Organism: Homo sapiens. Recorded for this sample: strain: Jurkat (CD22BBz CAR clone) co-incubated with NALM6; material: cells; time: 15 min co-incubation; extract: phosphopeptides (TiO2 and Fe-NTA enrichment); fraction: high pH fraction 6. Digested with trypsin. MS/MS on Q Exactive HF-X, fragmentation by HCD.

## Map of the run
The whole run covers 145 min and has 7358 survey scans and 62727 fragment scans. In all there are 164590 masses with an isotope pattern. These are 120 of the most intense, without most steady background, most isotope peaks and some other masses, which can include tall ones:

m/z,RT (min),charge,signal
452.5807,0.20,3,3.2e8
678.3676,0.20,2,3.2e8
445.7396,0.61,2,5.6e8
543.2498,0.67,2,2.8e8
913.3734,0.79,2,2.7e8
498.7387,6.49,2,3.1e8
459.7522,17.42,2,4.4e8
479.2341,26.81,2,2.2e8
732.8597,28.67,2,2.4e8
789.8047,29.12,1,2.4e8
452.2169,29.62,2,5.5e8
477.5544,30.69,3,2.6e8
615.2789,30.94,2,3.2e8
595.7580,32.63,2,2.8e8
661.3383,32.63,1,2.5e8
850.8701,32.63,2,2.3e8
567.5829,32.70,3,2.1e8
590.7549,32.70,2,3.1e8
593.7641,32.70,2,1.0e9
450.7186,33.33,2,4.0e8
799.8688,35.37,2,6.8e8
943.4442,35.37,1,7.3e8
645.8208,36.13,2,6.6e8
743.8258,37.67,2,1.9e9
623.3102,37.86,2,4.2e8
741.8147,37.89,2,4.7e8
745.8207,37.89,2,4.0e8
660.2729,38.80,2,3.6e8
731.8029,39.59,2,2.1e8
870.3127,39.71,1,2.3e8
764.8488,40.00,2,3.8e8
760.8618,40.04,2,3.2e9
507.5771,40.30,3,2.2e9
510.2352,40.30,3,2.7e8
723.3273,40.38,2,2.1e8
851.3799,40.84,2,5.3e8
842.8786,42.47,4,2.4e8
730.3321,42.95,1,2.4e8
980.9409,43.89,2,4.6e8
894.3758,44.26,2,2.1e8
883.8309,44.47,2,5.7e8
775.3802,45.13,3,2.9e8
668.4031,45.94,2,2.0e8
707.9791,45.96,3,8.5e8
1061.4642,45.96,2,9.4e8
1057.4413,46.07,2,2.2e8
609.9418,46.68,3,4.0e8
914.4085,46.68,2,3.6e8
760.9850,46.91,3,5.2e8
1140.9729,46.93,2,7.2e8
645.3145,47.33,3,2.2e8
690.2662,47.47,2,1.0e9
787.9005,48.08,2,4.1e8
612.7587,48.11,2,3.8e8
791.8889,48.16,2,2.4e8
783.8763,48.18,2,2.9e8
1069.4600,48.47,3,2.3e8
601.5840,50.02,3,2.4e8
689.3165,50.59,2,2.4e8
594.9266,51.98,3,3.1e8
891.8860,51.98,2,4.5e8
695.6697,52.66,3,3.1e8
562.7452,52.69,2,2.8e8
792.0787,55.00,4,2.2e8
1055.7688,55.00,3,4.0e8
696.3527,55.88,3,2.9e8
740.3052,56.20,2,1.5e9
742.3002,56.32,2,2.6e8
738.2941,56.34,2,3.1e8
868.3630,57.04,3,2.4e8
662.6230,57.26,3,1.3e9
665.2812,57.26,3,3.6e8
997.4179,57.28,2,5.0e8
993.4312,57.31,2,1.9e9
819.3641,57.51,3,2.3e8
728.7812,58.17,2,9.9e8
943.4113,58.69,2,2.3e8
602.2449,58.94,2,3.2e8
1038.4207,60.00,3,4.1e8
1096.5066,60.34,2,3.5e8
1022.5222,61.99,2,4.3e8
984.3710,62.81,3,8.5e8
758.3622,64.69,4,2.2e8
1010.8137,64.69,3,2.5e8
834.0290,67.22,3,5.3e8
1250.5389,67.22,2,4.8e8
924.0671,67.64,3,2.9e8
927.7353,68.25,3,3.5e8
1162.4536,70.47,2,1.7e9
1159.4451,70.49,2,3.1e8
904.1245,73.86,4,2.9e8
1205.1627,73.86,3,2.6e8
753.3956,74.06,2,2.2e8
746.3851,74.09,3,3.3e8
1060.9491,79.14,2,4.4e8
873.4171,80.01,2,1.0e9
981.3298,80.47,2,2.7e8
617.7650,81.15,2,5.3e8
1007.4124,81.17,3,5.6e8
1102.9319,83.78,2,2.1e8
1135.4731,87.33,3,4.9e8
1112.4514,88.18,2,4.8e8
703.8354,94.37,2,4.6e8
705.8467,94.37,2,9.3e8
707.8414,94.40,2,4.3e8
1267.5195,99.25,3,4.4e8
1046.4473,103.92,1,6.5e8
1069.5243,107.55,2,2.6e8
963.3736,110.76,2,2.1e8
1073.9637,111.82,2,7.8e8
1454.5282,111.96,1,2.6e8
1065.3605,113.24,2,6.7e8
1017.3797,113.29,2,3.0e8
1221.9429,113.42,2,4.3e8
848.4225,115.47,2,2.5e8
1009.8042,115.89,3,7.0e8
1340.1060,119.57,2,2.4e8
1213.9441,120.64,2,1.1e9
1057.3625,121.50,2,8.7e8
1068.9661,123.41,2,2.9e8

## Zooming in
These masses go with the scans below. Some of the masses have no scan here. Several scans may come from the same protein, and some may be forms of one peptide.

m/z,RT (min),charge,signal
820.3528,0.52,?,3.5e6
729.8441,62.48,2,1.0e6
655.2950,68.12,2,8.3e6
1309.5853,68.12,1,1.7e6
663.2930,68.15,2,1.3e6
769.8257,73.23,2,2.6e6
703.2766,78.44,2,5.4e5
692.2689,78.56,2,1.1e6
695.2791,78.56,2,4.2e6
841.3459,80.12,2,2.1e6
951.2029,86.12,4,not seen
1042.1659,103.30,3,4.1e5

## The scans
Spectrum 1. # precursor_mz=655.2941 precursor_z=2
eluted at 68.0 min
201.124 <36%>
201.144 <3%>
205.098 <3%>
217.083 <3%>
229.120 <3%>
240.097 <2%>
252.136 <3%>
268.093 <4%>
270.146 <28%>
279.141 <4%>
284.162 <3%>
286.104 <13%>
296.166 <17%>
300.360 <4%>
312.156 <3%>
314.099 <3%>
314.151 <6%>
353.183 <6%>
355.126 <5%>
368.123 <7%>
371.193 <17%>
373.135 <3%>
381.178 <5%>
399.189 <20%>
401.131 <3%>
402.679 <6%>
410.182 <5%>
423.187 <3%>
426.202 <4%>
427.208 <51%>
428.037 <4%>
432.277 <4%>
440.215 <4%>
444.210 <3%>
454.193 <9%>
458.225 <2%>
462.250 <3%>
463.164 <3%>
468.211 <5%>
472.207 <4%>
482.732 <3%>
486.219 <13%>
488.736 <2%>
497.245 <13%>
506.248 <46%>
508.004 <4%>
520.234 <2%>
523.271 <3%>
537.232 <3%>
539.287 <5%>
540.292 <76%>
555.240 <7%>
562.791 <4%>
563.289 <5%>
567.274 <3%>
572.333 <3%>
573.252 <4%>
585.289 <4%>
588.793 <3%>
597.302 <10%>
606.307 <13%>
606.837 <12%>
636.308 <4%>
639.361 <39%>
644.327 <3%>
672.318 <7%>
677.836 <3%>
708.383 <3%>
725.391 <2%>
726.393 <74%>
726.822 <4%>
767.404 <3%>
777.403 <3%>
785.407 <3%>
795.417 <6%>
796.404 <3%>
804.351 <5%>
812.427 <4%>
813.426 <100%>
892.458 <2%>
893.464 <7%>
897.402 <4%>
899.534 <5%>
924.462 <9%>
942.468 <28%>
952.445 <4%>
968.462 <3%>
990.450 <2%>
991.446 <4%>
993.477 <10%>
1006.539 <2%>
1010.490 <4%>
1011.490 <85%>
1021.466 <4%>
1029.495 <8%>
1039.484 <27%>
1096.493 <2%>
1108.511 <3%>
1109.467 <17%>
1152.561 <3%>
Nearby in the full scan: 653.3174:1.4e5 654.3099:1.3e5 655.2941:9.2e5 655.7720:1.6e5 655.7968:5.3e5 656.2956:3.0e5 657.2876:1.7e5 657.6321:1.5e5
Ranked matches:
* SLS[Phospho]ESSVIMDR[Label:13C(6)] (99%)
Ion assignments:
m/z 296.17: y2
m/z 427.21: y3
m/z 540.29: y4
m/z 639.36: y5
m/z 726.39: y6
m/z 813.43: y7
m/z 942.47: y8
m/z 1109.47: y9
m/z 555.24: y9++
m/z 201.12: b2
m/z 368.12: b3
m/z 279.14: y2-NH3
m/z 410.18: y3-NH3
m/z 523.27: y4-NH3
m/z 708.38: y6-H2O
m/z 795.42: y7-H2O
m/z 796.40: y7-NH3
m/z 924.46: y8-H2O
m/z 1011.49: y9-H3PO4
m/z 506.25: y9-H3PO4++
m/z 562.79: y10-H3PO4++
m/z 270.15: b3-H3PO4
m/z 399.19: b4-H3PO4
m/z 486.22: b5-H3PO4
m/z 573.25: b6-H3PO4
m/z 672.32: b7-H3PO4
m/z 785.41: b8-H3PO4
m/z 606.31: p-H3PO4++
m/z 217.08: ES internal
m/z 563.29: y10-H3PO4++ 13C

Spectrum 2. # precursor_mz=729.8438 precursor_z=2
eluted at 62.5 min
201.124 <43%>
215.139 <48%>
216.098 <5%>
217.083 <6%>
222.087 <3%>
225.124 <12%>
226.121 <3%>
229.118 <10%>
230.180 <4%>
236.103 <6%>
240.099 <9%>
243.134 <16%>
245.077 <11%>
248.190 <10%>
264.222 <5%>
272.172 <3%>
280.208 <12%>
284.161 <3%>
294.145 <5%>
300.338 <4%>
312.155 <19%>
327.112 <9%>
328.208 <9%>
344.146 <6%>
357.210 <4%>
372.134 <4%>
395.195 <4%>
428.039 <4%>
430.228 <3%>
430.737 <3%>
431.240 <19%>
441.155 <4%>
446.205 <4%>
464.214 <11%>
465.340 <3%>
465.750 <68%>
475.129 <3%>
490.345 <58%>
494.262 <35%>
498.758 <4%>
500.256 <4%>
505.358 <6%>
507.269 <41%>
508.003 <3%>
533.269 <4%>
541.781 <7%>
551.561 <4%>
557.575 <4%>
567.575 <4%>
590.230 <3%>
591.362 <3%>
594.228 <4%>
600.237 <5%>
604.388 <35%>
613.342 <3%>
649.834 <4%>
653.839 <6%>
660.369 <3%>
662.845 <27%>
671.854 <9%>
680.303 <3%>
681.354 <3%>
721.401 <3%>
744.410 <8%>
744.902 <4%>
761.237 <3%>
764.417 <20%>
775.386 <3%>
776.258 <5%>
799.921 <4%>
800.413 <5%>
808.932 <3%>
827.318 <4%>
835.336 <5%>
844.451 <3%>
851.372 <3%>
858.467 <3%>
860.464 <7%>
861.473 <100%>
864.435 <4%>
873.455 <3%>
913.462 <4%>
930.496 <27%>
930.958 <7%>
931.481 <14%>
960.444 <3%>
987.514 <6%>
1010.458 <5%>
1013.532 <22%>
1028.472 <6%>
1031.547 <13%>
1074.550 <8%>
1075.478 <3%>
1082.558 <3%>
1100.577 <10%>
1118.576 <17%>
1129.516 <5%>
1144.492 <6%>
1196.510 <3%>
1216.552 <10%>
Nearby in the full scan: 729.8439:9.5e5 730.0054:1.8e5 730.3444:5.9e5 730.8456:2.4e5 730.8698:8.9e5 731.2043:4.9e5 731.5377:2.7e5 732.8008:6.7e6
Ranked matches:
* ELSTS[Phospho]PC[Carbamidomethyl]NPIVR[Label:13C(6)] (99%)
Ion assignments:
m/z 280.21: y2
m/z 490.35: y4
m/z 604.39: y5
m/z 764.42: y6
m/z 861.47: y7
m/z 431.24: y7++
m/z 1028.47: y8
m/z 1129.52: y9
m/z 1216.55: y10
m/z 243.13: b2
m/z 844.45: y7-NH3
m/z 930.50: y8-H3PO4
m/z 1010.46: y8-H2O
m/z 465.75: y8-H3PO4++
m/z 1031.55: y9-H3PO4
m/z 1118.58: y10-H3PO4
m/z 225.12: b2-H2O
m/z 312.16: b3-H2O
m/z 215.14: a2
m/z 201.12: LS internal
m/z 372.13: PC[Carbamidomethyl]N internal

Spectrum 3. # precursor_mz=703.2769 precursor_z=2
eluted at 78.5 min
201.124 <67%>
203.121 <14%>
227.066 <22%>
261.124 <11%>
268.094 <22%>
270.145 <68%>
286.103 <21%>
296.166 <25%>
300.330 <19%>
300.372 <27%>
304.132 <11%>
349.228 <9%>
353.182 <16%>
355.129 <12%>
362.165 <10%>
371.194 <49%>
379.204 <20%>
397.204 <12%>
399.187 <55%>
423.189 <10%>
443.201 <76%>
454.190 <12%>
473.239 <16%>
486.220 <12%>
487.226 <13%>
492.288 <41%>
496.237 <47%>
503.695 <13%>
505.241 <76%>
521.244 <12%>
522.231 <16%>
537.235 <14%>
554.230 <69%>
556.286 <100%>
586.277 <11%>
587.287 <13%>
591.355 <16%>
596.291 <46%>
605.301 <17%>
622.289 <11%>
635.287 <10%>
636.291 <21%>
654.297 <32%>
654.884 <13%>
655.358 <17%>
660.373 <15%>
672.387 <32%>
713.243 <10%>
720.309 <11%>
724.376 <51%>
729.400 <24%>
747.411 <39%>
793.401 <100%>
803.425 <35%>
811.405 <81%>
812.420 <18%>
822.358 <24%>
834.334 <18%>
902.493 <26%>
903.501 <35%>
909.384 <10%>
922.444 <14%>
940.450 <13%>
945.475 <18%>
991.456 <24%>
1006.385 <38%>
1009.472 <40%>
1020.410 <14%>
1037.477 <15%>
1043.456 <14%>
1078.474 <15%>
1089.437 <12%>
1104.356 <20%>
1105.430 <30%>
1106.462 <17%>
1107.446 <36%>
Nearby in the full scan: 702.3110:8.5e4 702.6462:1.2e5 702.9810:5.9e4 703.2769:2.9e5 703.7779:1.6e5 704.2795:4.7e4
Against scan 1, this peptide measures about 95.97 Da heavier. Recurring here: scan 1's b2 and y2. Shifted by that mass: that scan's y6 to 822.36, y7 to 909.38.
Ranked matches:
* SLS[Phospho]ESS[Phospho]VIM[Oxidation]DR[Label:13C(6)] (99%)
Ion assignments:
m/z 296.17: y2
m/z 443.20: y3
m/z 556.29: y4
m/z 655.36: y5
m/z 822.36: y6
m/z 909.38: y7
m/z 201.12: b2
m/z 379.20: y3-CH4SO
m/z 492.29: y4-CH4SO
m/z 591.36: y5-CH4SO
m/z 724.38: y6-H3PO4
m/z 811.41: y7-H3PO4
m/z 940.45: y8-H3PO4
m/z 1020.41: y8-H2O
m/z 1107.45: y9-H3PO4
m/z 554.23: y9-H3PO4++
m/z 270.15: b3-H3PO4
m/z 399.19: b4-H3PO4
m/z 486.22: b5-H3PO4

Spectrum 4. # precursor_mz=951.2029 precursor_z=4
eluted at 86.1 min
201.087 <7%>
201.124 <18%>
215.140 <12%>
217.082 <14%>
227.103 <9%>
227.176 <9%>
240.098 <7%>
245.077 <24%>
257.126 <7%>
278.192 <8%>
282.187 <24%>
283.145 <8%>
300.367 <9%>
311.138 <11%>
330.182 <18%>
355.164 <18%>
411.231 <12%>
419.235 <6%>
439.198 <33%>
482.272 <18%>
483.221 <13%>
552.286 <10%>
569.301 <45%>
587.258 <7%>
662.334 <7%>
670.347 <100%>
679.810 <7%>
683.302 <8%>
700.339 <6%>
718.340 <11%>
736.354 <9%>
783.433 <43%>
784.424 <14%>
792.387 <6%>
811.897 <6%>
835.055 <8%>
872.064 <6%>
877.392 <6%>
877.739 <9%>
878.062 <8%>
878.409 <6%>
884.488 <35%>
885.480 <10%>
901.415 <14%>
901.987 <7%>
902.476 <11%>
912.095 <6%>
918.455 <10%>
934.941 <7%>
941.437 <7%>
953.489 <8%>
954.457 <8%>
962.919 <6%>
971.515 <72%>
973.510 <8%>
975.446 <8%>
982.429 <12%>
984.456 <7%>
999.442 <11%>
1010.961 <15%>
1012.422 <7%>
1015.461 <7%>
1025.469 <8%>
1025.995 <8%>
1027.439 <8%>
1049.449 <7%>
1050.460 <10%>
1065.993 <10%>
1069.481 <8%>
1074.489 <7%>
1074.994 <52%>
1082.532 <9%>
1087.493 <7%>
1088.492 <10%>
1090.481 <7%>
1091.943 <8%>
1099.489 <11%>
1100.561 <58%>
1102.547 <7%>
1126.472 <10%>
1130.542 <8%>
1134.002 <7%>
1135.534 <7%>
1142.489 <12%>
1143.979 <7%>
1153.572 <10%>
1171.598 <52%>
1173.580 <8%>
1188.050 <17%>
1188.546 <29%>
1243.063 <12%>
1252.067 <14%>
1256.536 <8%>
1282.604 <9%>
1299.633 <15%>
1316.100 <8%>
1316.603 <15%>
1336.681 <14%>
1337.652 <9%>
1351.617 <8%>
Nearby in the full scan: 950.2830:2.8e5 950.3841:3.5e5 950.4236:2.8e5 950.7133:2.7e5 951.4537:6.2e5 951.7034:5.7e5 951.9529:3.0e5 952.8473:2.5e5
Ranked matches:
* LSFASETPLEK[Label:2H(4)]EPHS[Phospho]PADQPEQQAESTLTSAETR[Label:13C(6)] (95%)
Ion assignments:
m/z 282.19: y2
m/z 411.23: y3
m/z 482.27: y4
m/z 569.30: y5
m/z 670.35: y6
m/z 783.43: y7
m/z 884.49: y8
m/z 971.52: y9
m/z 1100.56: y10
m/z 1171.60: y11
m/z 1299.63: y12
m/z 984.46: y18++
m/z 201.12: b2
m/z 419.24: b4
m/z 736.35: b7
m/z 1336.68: b12
m/z 1010.96: b18++
m/z 1074.99: b19++
m/z 1188.05: b21++
m/z 1252.07: b22++
m/z 835.06: b22+++
m/z 1316.10: b23++
m/z 877.74: b23+++
m/z 1351.62: b24++
m/z 901.42: b24+++
m/z 953.49: y9-H2O
m/z 1082.53: y10-H2O
m/z 1153.57: y11-H2O
m/z 1282.60: y12-NH3
m/z 975.45: y18-H2O++
m/z 330.18: b3-H2O
m/z 718.34: b7-H2O
m/z 1026.00: b19-H3PO4++
m/z 1065.99: b19-H2O++
m/z 1243.06: b22-H2O++
m/z 201.09: AE internal
m/z 215.14: TL internal
m/z 217.08: SE internal
m/z 227.10: EP internal
m/z 257.13: QQ internal
m/z 355.16: QPE internal
m/z 483.22: QPEQ internal
m/z 683.30: PEQQAE internal
m/z 1188.55: b21++ 13C
m/z 1316.60: b23++ 13C

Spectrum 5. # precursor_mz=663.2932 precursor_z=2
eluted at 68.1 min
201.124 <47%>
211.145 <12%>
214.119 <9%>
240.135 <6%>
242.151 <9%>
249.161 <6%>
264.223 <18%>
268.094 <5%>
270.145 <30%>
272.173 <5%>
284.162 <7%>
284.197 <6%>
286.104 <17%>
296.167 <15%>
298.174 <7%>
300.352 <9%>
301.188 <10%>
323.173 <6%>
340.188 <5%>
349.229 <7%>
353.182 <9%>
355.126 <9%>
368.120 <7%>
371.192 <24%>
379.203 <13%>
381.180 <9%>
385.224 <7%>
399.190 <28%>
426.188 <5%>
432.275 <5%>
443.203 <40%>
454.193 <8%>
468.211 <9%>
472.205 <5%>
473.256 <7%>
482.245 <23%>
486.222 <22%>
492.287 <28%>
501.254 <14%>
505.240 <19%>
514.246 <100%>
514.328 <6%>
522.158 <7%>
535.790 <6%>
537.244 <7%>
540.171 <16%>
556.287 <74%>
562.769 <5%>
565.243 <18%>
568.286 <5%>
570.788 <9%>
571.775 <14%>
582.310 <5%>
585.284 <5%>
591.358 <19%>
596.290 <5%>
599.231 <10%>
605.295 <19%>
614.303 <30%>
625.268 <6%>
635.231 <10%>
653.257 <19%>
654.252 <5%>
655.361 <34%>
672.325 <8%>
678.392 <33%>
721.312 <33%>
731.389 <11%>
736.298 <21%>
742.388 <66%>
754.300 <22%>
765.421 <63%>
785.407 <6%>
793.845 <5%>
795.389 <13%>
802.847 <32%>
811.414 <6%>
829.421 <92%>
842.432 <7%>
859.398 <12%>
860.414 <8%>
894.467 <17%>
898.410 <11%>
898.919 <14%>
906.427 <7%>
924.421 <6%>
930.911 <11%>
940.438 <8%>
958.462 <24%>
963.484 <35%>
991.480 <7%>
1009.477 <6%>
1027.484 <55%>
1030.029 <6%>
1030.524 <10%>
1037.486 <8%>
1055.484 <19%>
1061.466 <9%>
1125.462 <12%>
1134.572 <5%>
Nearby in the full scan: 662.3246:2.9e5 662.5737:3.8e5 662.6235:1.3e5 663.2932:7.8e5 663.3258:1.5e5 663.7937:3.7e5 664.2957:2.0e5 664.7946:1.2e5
Against scan 3, the neutral mass is about 79.97 Da lighter. Recurring here: that scan's b2, y2, y3, y4 and y5. Moved by the same mass: scan 3's y6 to 742.39, y7 to 829.42.
Ranked matches:
* SLS[Phospho]ESSVIM[Oxidation]DR[Label:13C(6)] (99%)
Ion assignments:
m/z 296.17: y2
m/z 443.20: y3
m/z 556.29: y4
m/z 655.36: y5
m/z 742.39: y6
m/z 829.42: y7
m/z 958.46: y8
m/z 1125.46: y9
m/z 201.12: b2
m/z 368.12: b3
m/z 379.20: y3-CH4SO
m/z 492.29: y4-CH4SO
m/z 591.36: y5-CH4SO
m/z 678.39: y6-CH4SO
m/z 765.42: y7-CH4SO
m/z 811.41: y7-H2O
m/z 894.47: y8-CH4SO
m/z 1027.48: y9-H3PO4
m/z 1061.47: y9-CH4SO
m/z 514.25: y9-H3PO4++
m/z 570.79: y10-H3PO4++
m/z 270.15: b3-H3PO4
m/z 399.19: b4-H3PO4
m/z 486.22: b5-H3PO4
m/z 672.33: b7-H3PO4
m/z 785.41: b8-H3PO4
m/z 614.30: p-H3PO4++

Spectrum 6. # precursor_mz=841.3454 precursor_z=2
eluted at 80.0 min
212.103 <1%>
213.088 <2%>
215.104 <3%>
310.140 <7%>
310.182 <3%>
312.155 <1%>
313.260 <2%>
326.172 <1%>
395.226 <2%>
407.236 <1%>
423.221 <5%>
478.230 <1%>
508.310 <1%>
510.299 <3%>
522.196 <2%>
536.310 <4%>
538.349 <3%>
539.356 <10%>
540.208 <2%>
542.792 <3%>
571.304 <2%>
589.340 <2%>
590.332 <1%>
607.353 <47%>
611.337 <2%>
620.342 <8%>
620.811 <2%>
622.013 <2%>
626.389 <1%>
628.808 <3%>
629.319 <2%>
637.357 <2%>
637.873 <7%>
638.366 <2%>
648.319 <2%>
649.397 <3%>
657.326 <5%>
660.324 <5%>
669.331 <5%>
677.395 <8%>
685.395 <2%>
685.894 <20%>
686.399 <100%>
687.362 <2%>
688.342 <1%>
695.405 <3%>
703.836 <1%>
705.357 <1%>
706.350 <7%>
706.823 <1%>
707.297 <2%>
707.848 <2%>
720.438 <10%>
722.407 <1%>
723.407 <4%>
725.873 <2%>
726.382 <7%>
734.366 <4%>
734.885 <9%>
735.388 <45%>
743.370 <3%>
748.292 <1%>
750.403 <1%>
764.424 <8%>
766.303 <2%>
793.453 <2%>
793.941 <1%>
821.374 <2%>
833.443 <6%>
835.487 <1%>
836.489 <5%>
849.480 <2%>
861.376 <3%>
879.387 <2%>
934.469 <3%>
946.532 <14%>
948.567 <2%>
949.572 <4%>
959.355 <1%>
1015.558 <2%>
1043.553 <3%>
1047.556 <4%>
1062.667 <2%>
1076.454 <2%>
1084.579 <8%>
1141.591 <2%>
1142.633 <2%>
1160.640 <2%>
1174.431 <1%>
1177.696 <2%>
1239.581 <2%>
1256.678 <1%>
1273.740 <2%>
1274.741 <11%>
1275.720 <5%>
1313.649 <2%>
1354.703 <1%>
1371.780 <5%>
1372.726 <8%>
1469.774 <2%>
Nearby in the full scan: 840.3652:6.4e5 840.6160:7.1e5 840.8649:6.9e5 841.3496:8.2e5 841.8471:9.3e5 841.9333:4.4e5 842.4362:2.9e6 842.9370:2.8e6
Ranked matches:
* ATGDGS[Phospho]S[Phospho]PELPSLER[Label:13C(6)] (85%)
* AT[Phospho]GDGSS[Phospho]PELPSLER[Label:13C(6)] (10%)
Ion assignments (best match):
m/z 310.18: y2
m/z 510.30: y4
m/z 607.35: y5
m/z 720.44: y6
m/z 849.48: y7
m/z 946.53: y8
m/z 589.34: y5-H2O
m/z 1015.56: y9-H3PO4
m/z 1239.58: y11-H3PO4
m/z 212.10: b3-H2O

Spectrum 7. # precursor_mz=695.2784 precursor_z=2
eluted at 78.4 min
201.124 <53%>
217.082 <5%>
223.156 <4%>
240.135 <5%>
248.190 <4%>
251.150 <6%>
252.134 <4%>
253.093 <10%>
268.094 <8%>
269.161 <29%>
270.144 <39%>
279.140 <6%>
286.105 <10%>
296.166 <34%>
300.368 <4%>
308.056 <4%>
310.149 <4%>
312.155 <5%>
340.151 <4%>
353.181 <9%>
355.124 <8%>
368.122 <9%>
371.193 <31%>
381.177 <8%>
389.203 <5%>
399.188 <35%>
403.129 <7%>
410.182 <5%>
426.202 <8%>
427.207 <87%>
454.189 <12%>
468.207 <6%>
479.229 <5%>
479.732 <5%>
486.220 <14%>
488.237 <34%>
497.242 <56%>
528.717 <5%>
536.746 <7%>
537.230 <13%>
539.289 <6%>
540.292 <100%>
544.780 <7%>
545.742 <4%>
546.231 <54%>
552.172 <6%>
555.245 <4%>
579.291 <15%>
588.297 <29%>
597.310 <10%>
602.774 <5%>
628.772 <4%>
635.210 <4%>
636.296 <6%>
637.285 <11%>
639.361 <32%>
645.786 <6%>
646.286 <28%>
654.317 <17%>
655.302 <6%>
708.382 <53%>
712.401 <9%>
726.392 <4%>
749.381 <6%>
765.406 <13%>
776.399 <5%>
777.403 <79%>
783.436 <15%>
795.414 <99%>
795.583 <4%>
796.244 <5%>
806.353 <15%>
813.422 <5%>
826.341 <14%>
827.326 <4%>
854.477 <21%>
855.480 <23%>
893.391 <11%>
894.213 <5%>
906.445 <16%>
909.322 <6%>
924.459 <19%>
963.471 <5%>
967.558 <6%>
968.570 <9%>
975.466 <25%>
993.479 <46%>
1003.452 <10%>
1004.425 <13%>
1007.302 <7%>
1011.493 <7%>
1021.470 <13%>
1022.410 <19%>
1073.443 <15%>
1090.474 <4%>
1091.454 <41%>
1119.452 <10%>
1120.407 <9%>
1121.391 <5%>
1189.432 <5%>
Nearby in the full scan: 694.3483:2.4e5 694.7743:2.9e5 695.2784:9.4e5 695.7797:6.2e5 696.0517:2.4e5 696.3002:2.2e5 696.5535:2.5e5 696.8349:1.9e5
Relative to scan 1, this peptide measures about 79.97 Da heavier. The peaks in common include scan 1's b2, b3, y2, y3, y4 and y5. Moved by the same mass: that scan's y6 to 806.35, y7 to 893.39, y9 to 1189.43.
Ranked matches:
* SLS[Phospho]ESS[Phospho]VIMDR[Label:13C(6)] (98%)
Ion assignments:
m/z 296.17: y2
m/z 427.21: y3
m/z 540.29: y4
m/z 639.36: y5
m/z 806.35: y6
m/z 893.39: y7
m/z 1189.43: y9
m/z 201.12: b2
m/z 368.12: b3
m/z 279.14: y2-NH3
m/z 410.18: y3-NH3
m/z 708.38: y6-H3PO4
m/z 795.41: y7-H3PO4
m/z 924.46: y8-H3PO4
m/z 1004.43: y8-H2O
m/z 1091.45: y9-H3PO4
m/z 546.23: y9-H3PO4++
m/z 602.77: y10-H3PO4++
m/z 270.14: b3-H3PO4
m/z 399.19: b4-H3PO4
m/z 486.22: b5-H3PO4
m/z 646.29: p-H3PO4++
m/z 217.08: ES internal

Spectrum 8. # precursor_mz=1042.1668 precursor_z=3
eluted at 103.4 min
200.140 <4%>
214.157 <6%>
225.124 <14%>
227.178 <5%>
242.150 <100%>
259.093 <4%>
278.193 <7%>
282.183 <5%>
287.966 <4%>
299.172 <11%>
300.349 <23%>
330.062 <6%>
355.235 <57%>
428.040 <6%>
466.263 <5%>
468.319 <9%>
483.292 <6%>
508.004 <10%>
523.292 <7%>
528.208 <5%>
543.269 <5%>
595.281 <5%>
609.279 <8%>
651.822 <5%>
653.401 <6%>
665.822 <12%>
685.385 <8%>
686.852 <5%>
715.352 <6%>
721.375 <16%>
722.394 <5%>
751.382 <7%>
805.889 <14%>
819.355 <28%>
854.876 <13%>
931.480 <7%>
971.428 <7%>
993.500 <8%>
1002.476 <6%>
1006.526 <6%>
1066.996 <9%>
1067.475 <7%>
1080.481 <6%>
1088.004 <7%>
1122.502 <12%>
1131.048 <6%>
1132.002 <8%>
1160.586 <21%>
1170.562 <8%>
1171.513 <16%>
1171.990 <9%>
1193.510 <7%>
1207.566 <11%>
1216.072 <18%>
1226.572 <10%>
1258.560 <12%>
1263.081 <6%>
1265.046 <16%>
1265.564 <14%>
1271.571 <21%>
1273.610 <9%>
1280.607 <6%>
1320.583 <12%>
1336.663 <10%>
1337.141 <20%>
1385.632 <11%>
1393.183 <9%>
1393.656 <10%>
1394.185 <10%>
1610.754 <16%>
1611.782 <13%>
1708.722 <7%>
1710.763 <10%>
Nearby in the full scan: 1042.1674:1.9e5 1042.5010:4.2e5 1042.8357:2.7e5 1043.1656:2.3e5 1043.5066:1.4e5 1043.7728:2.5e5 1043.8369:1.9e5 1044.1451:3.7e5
Ranked matches:
* IQILQGLQETYEPSEHPDQVPC[Carbamidomethyl]S[Phospho]LTR[Label:13C(6)] (70%)
* IQILQGLQETYEPSEHPDQVPC[Carbamidomethyl]SLT[Phospho]R[Label:13C(6)] (20%)
Ion assignments (best match):
m/z 819.36: y6
m/z 1258.56: y10
m/z 854.88: y14++
m/z 1265.05: y21++
m/z 1385.63: y23++
m/z 242.15: b2
m/z 355.24: b3
m/z 468.32: b4
m/z 653.40: b6
m/z 721.38: y6-H3PO4
m/z 1160.59: y10-H3PO4
m/z 1610.75: y14-H3PO4
m/z 805.89: y14-H3PO4++
m/z 1002.48: y17-H3PO4++
m/z 1067.00: y18-H3PO4++
m/z 1216.07: y21-H3PO4++
m/z 1320.58: y22-NH3++
m/z 1393.18: y24-H3PO4++
m/z 225.12: b2-NH3
m/z 1273.61: b22-NH3++
m/z 214.16: a2
m/z 227.18: IL internal
m/z 299.17: LQG internal
m/z 483.29: QILQ internal

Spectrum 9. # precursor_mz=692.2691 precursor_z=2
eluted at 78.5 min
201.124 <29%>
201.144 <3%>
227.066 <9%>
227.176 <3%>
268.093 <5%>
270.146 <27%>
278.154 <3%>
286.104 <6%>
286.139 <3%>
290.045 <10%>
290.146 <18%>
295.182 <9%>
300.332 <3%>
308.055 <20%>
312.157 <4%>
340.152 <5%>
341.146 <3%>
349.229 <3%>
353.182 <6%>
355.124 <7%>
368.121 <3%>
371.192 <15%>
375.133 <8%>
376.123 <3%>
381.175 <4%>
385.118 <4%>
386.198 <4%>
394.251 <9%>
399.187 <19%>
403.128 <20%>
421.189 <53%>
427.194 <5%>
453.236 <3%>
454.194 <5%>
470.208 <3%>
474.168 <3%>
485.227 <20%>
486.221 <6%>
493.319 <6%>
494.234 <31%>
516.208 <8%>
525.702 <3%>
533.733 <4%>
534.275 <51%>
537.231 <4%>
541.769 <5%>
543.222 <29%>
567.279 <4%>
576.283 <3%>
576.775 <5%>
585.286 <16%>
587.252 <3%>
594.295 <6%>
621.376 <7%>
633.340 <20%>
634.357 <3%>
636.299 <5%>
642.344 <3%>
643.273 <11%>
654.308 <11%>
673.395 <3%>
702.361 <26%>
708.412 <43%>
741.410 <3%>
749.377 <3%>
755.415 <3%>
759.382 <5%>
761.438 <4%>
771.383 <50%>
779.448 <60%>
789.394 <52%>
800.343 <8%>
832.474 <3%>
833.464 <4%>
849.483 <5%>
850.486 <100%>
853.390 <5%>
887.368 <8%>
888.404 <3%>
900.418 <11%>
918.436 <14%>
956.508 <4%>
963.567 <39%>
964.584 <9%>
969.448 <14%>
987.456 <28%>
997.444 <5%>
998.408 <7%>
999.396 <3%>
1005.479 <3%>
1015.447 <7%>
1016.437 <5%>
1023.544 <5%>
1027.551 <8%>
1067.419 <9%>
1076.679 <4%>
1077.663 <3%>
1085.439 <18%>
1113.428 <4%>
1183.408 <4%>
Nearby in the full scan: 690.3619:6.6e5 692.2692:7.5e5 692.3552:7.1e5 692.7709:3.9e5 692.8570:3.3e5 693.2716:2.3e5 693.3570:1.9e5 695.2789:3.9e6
Relative to scan 7, this peptide measures about 6.02 Da lighter. Shared peaks include scan 7's b2 and b3. Moved by the same mass: scan 7's y2 to 290.15, y3 to 421.19, y4 to 534.28, y5 to 633.34, y6 to 800.34.
Ranked matches:
* SLS[Phospho]ESS[Phospho]VIMDR (99%)
Ion assignments:
m/z 290.15: y2
m/z 421.19: y3
m/z 534.28: y4
m/z 633.34: y5
m/z 800.34: y6
m/z 887.37: y7
m/z 1183.41: y9
m/z 201.12: b2
m/z 368.12: b3
m/z 702.36: y6-H3PO4
m/z 789.39: y7-H3PO4
m/z 918.44: y8-H3PO4
m/z 998.41: y8-H2O
m/z 999.40: y8-NH3
m/z 1085.44: y9-H3PO4
m/z 543.22: y9-H3PO4++
m/z 270.15: b3-H3PO4
m/z 399.19: b4-H3PO4
m/z 486.22: b5-H3PO4
m/z 643.27: p-H3PO4++

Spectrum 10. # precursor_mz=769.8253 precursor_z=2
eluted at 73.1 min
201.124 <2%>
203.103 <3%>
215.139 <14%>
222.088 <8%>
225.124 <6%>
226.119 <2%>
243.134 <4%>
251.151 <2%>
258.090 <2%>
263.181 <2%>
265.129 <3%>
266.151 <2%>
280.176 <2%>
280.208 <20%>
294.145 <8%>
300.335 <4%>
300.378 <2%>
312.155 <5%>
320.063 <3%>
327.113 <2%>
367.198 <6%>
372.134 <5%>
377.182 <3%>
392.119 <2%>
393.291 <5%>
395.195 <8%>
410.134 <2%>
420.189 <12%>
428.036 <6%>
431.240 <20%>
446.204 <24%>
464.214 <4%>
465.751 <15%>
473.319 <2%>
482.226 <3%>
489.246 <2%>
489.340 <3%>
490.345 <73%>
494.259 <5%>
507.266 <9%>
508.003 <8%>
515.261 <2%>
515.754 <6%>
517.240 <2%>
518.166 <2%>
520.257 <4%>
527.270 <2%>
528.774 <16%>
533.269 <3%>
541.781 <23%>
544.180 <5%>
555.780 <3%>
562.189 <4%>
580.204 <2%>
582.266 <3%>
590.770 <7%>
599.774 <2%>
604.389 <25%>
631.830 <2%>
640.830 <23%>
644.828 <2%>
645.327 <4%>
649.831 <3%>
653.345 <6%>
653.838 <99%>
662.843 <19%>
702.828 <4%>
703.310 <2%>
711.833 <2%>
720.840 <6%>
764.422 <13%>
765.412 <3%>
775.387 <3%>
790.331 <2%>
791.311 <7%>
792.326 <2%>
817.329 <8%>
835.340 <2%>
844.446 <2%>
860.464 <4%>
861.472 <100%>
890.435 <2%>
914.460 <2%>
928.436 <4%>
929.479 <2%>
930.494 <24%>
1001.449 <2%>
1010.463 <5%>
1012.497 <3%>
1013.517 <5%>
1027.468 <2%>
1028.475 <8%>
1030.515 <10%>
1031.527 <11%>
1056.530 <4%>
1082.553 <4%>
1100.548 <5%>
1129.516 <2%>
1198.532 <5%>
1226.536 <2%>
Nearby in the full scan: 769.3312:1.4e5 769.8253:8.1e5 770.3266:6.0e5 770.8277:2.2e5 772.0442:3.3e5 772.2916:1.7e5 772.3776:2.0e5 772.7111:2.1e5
Relative to scan 2, this peptide measures about 79.96 Da heavier. Recurring here: that scan's y2, y4, y5, y6, y7, y7++, y8 and y9.
Ranked matches:
* ELS[Phospho]TS[Phospho]PC[Carbamidomethyl]NPIVR[Label:13C(6)] (99%)
Ion assignments:
m/z 280.21: y2
m/z 393.29: y3
m/z 490.35: y4
m/z 604.39: y5
m/z 764.42: y6
m/z 861.47: y7
m/z 431.24: y7++
m/z 1028.48: y8
m/z 1129.52: y9
m/z 243.13: b2
m/z 410.13: b3
m/z 263.18: y2-NH3
m/z 473.32: y4-NH3
m/z 844.45: y7-NH3
m/z 930.49: y8-H3PO4
m/z 1010.46: y8-H2O
m/z 465.75: y8-H3PO4++
m/z 1198.53: y10-H3PO4
m/z 599.77: y10-H3PO4++
m/z 225.12: b2-H2O
m/z 312.16: b3-H3PO4
m/z 392.12: b3-H2O
m/z 580.20: b5-H3PO4
m/z 215.14: a2
m/z 720.84: p-H3PO4++
m/z 258.09: PC[Carbamidomethyl] internal
m/z 372.13: PC[Carbamidomethyl]N internal

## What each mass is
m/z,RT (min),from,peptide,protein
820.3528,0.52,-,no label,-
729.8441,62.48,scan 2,ELSTS[Phospho]PC[Carbamidomethyl]NPIVR[Label:13C(6)],ZNF106
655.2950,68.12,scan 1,SLS[Phospho]ESSVIMDR[Label:13C(6)],ZNF106
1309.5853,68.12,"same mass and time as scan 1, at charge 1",SLS[Phospho]ESSVIMDR[Label:13C(6)],ZNF106
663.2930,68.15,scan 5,SLS[Phospho]ESSVIM[Oxidation]DR[Label:13C(6)],ZNF106
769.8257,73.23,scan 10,ELS[Phospho]TS[Phospho]PC[Carbamidomethyl]NPIVR[Label:13C(6)],ZNF106
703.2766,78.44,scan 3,SLS[Phospho]ESS[Phospho]VIM[Oxidation]DR[Label:13C(6)],ZNF106
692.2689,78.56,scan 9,SLS[Phospho]ESS[Phospho]VIMDR,ZNF106
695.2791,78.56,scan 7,SLS[Phospho]ESS[Phospho]VIMDR[Label:13C(6)],ZNF106
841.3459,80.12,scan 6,ATGDGS[Phospho]S[Phospho]PELPSLER[Label:13C(6)] (site uncertain),ZNF106
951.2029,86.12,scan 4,LSFASETPLEK[Label:2H(4)]EPHS[Phospho]PADQPEQQAESTLTSAETR[Label:13C(6)],ZNF106
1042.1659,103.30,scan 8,IQILQGLQETYEPSEHPDQVPC[Carbamidomethyl]S[Phospho]LTR[Label:13C(6)] (site uncertain),ZNF106

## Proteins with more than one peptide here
- Scans 1, 2, 3, 4, 5, 6, 7, 8, 9 and 10: 5 peptides of Zinc finger protein 106 (ZNF106, Q9H2Y7). These scans cover residues 637-648, 859-869, 1020-1034, 1110-1135 and 1314-1347 of its 1883 residues.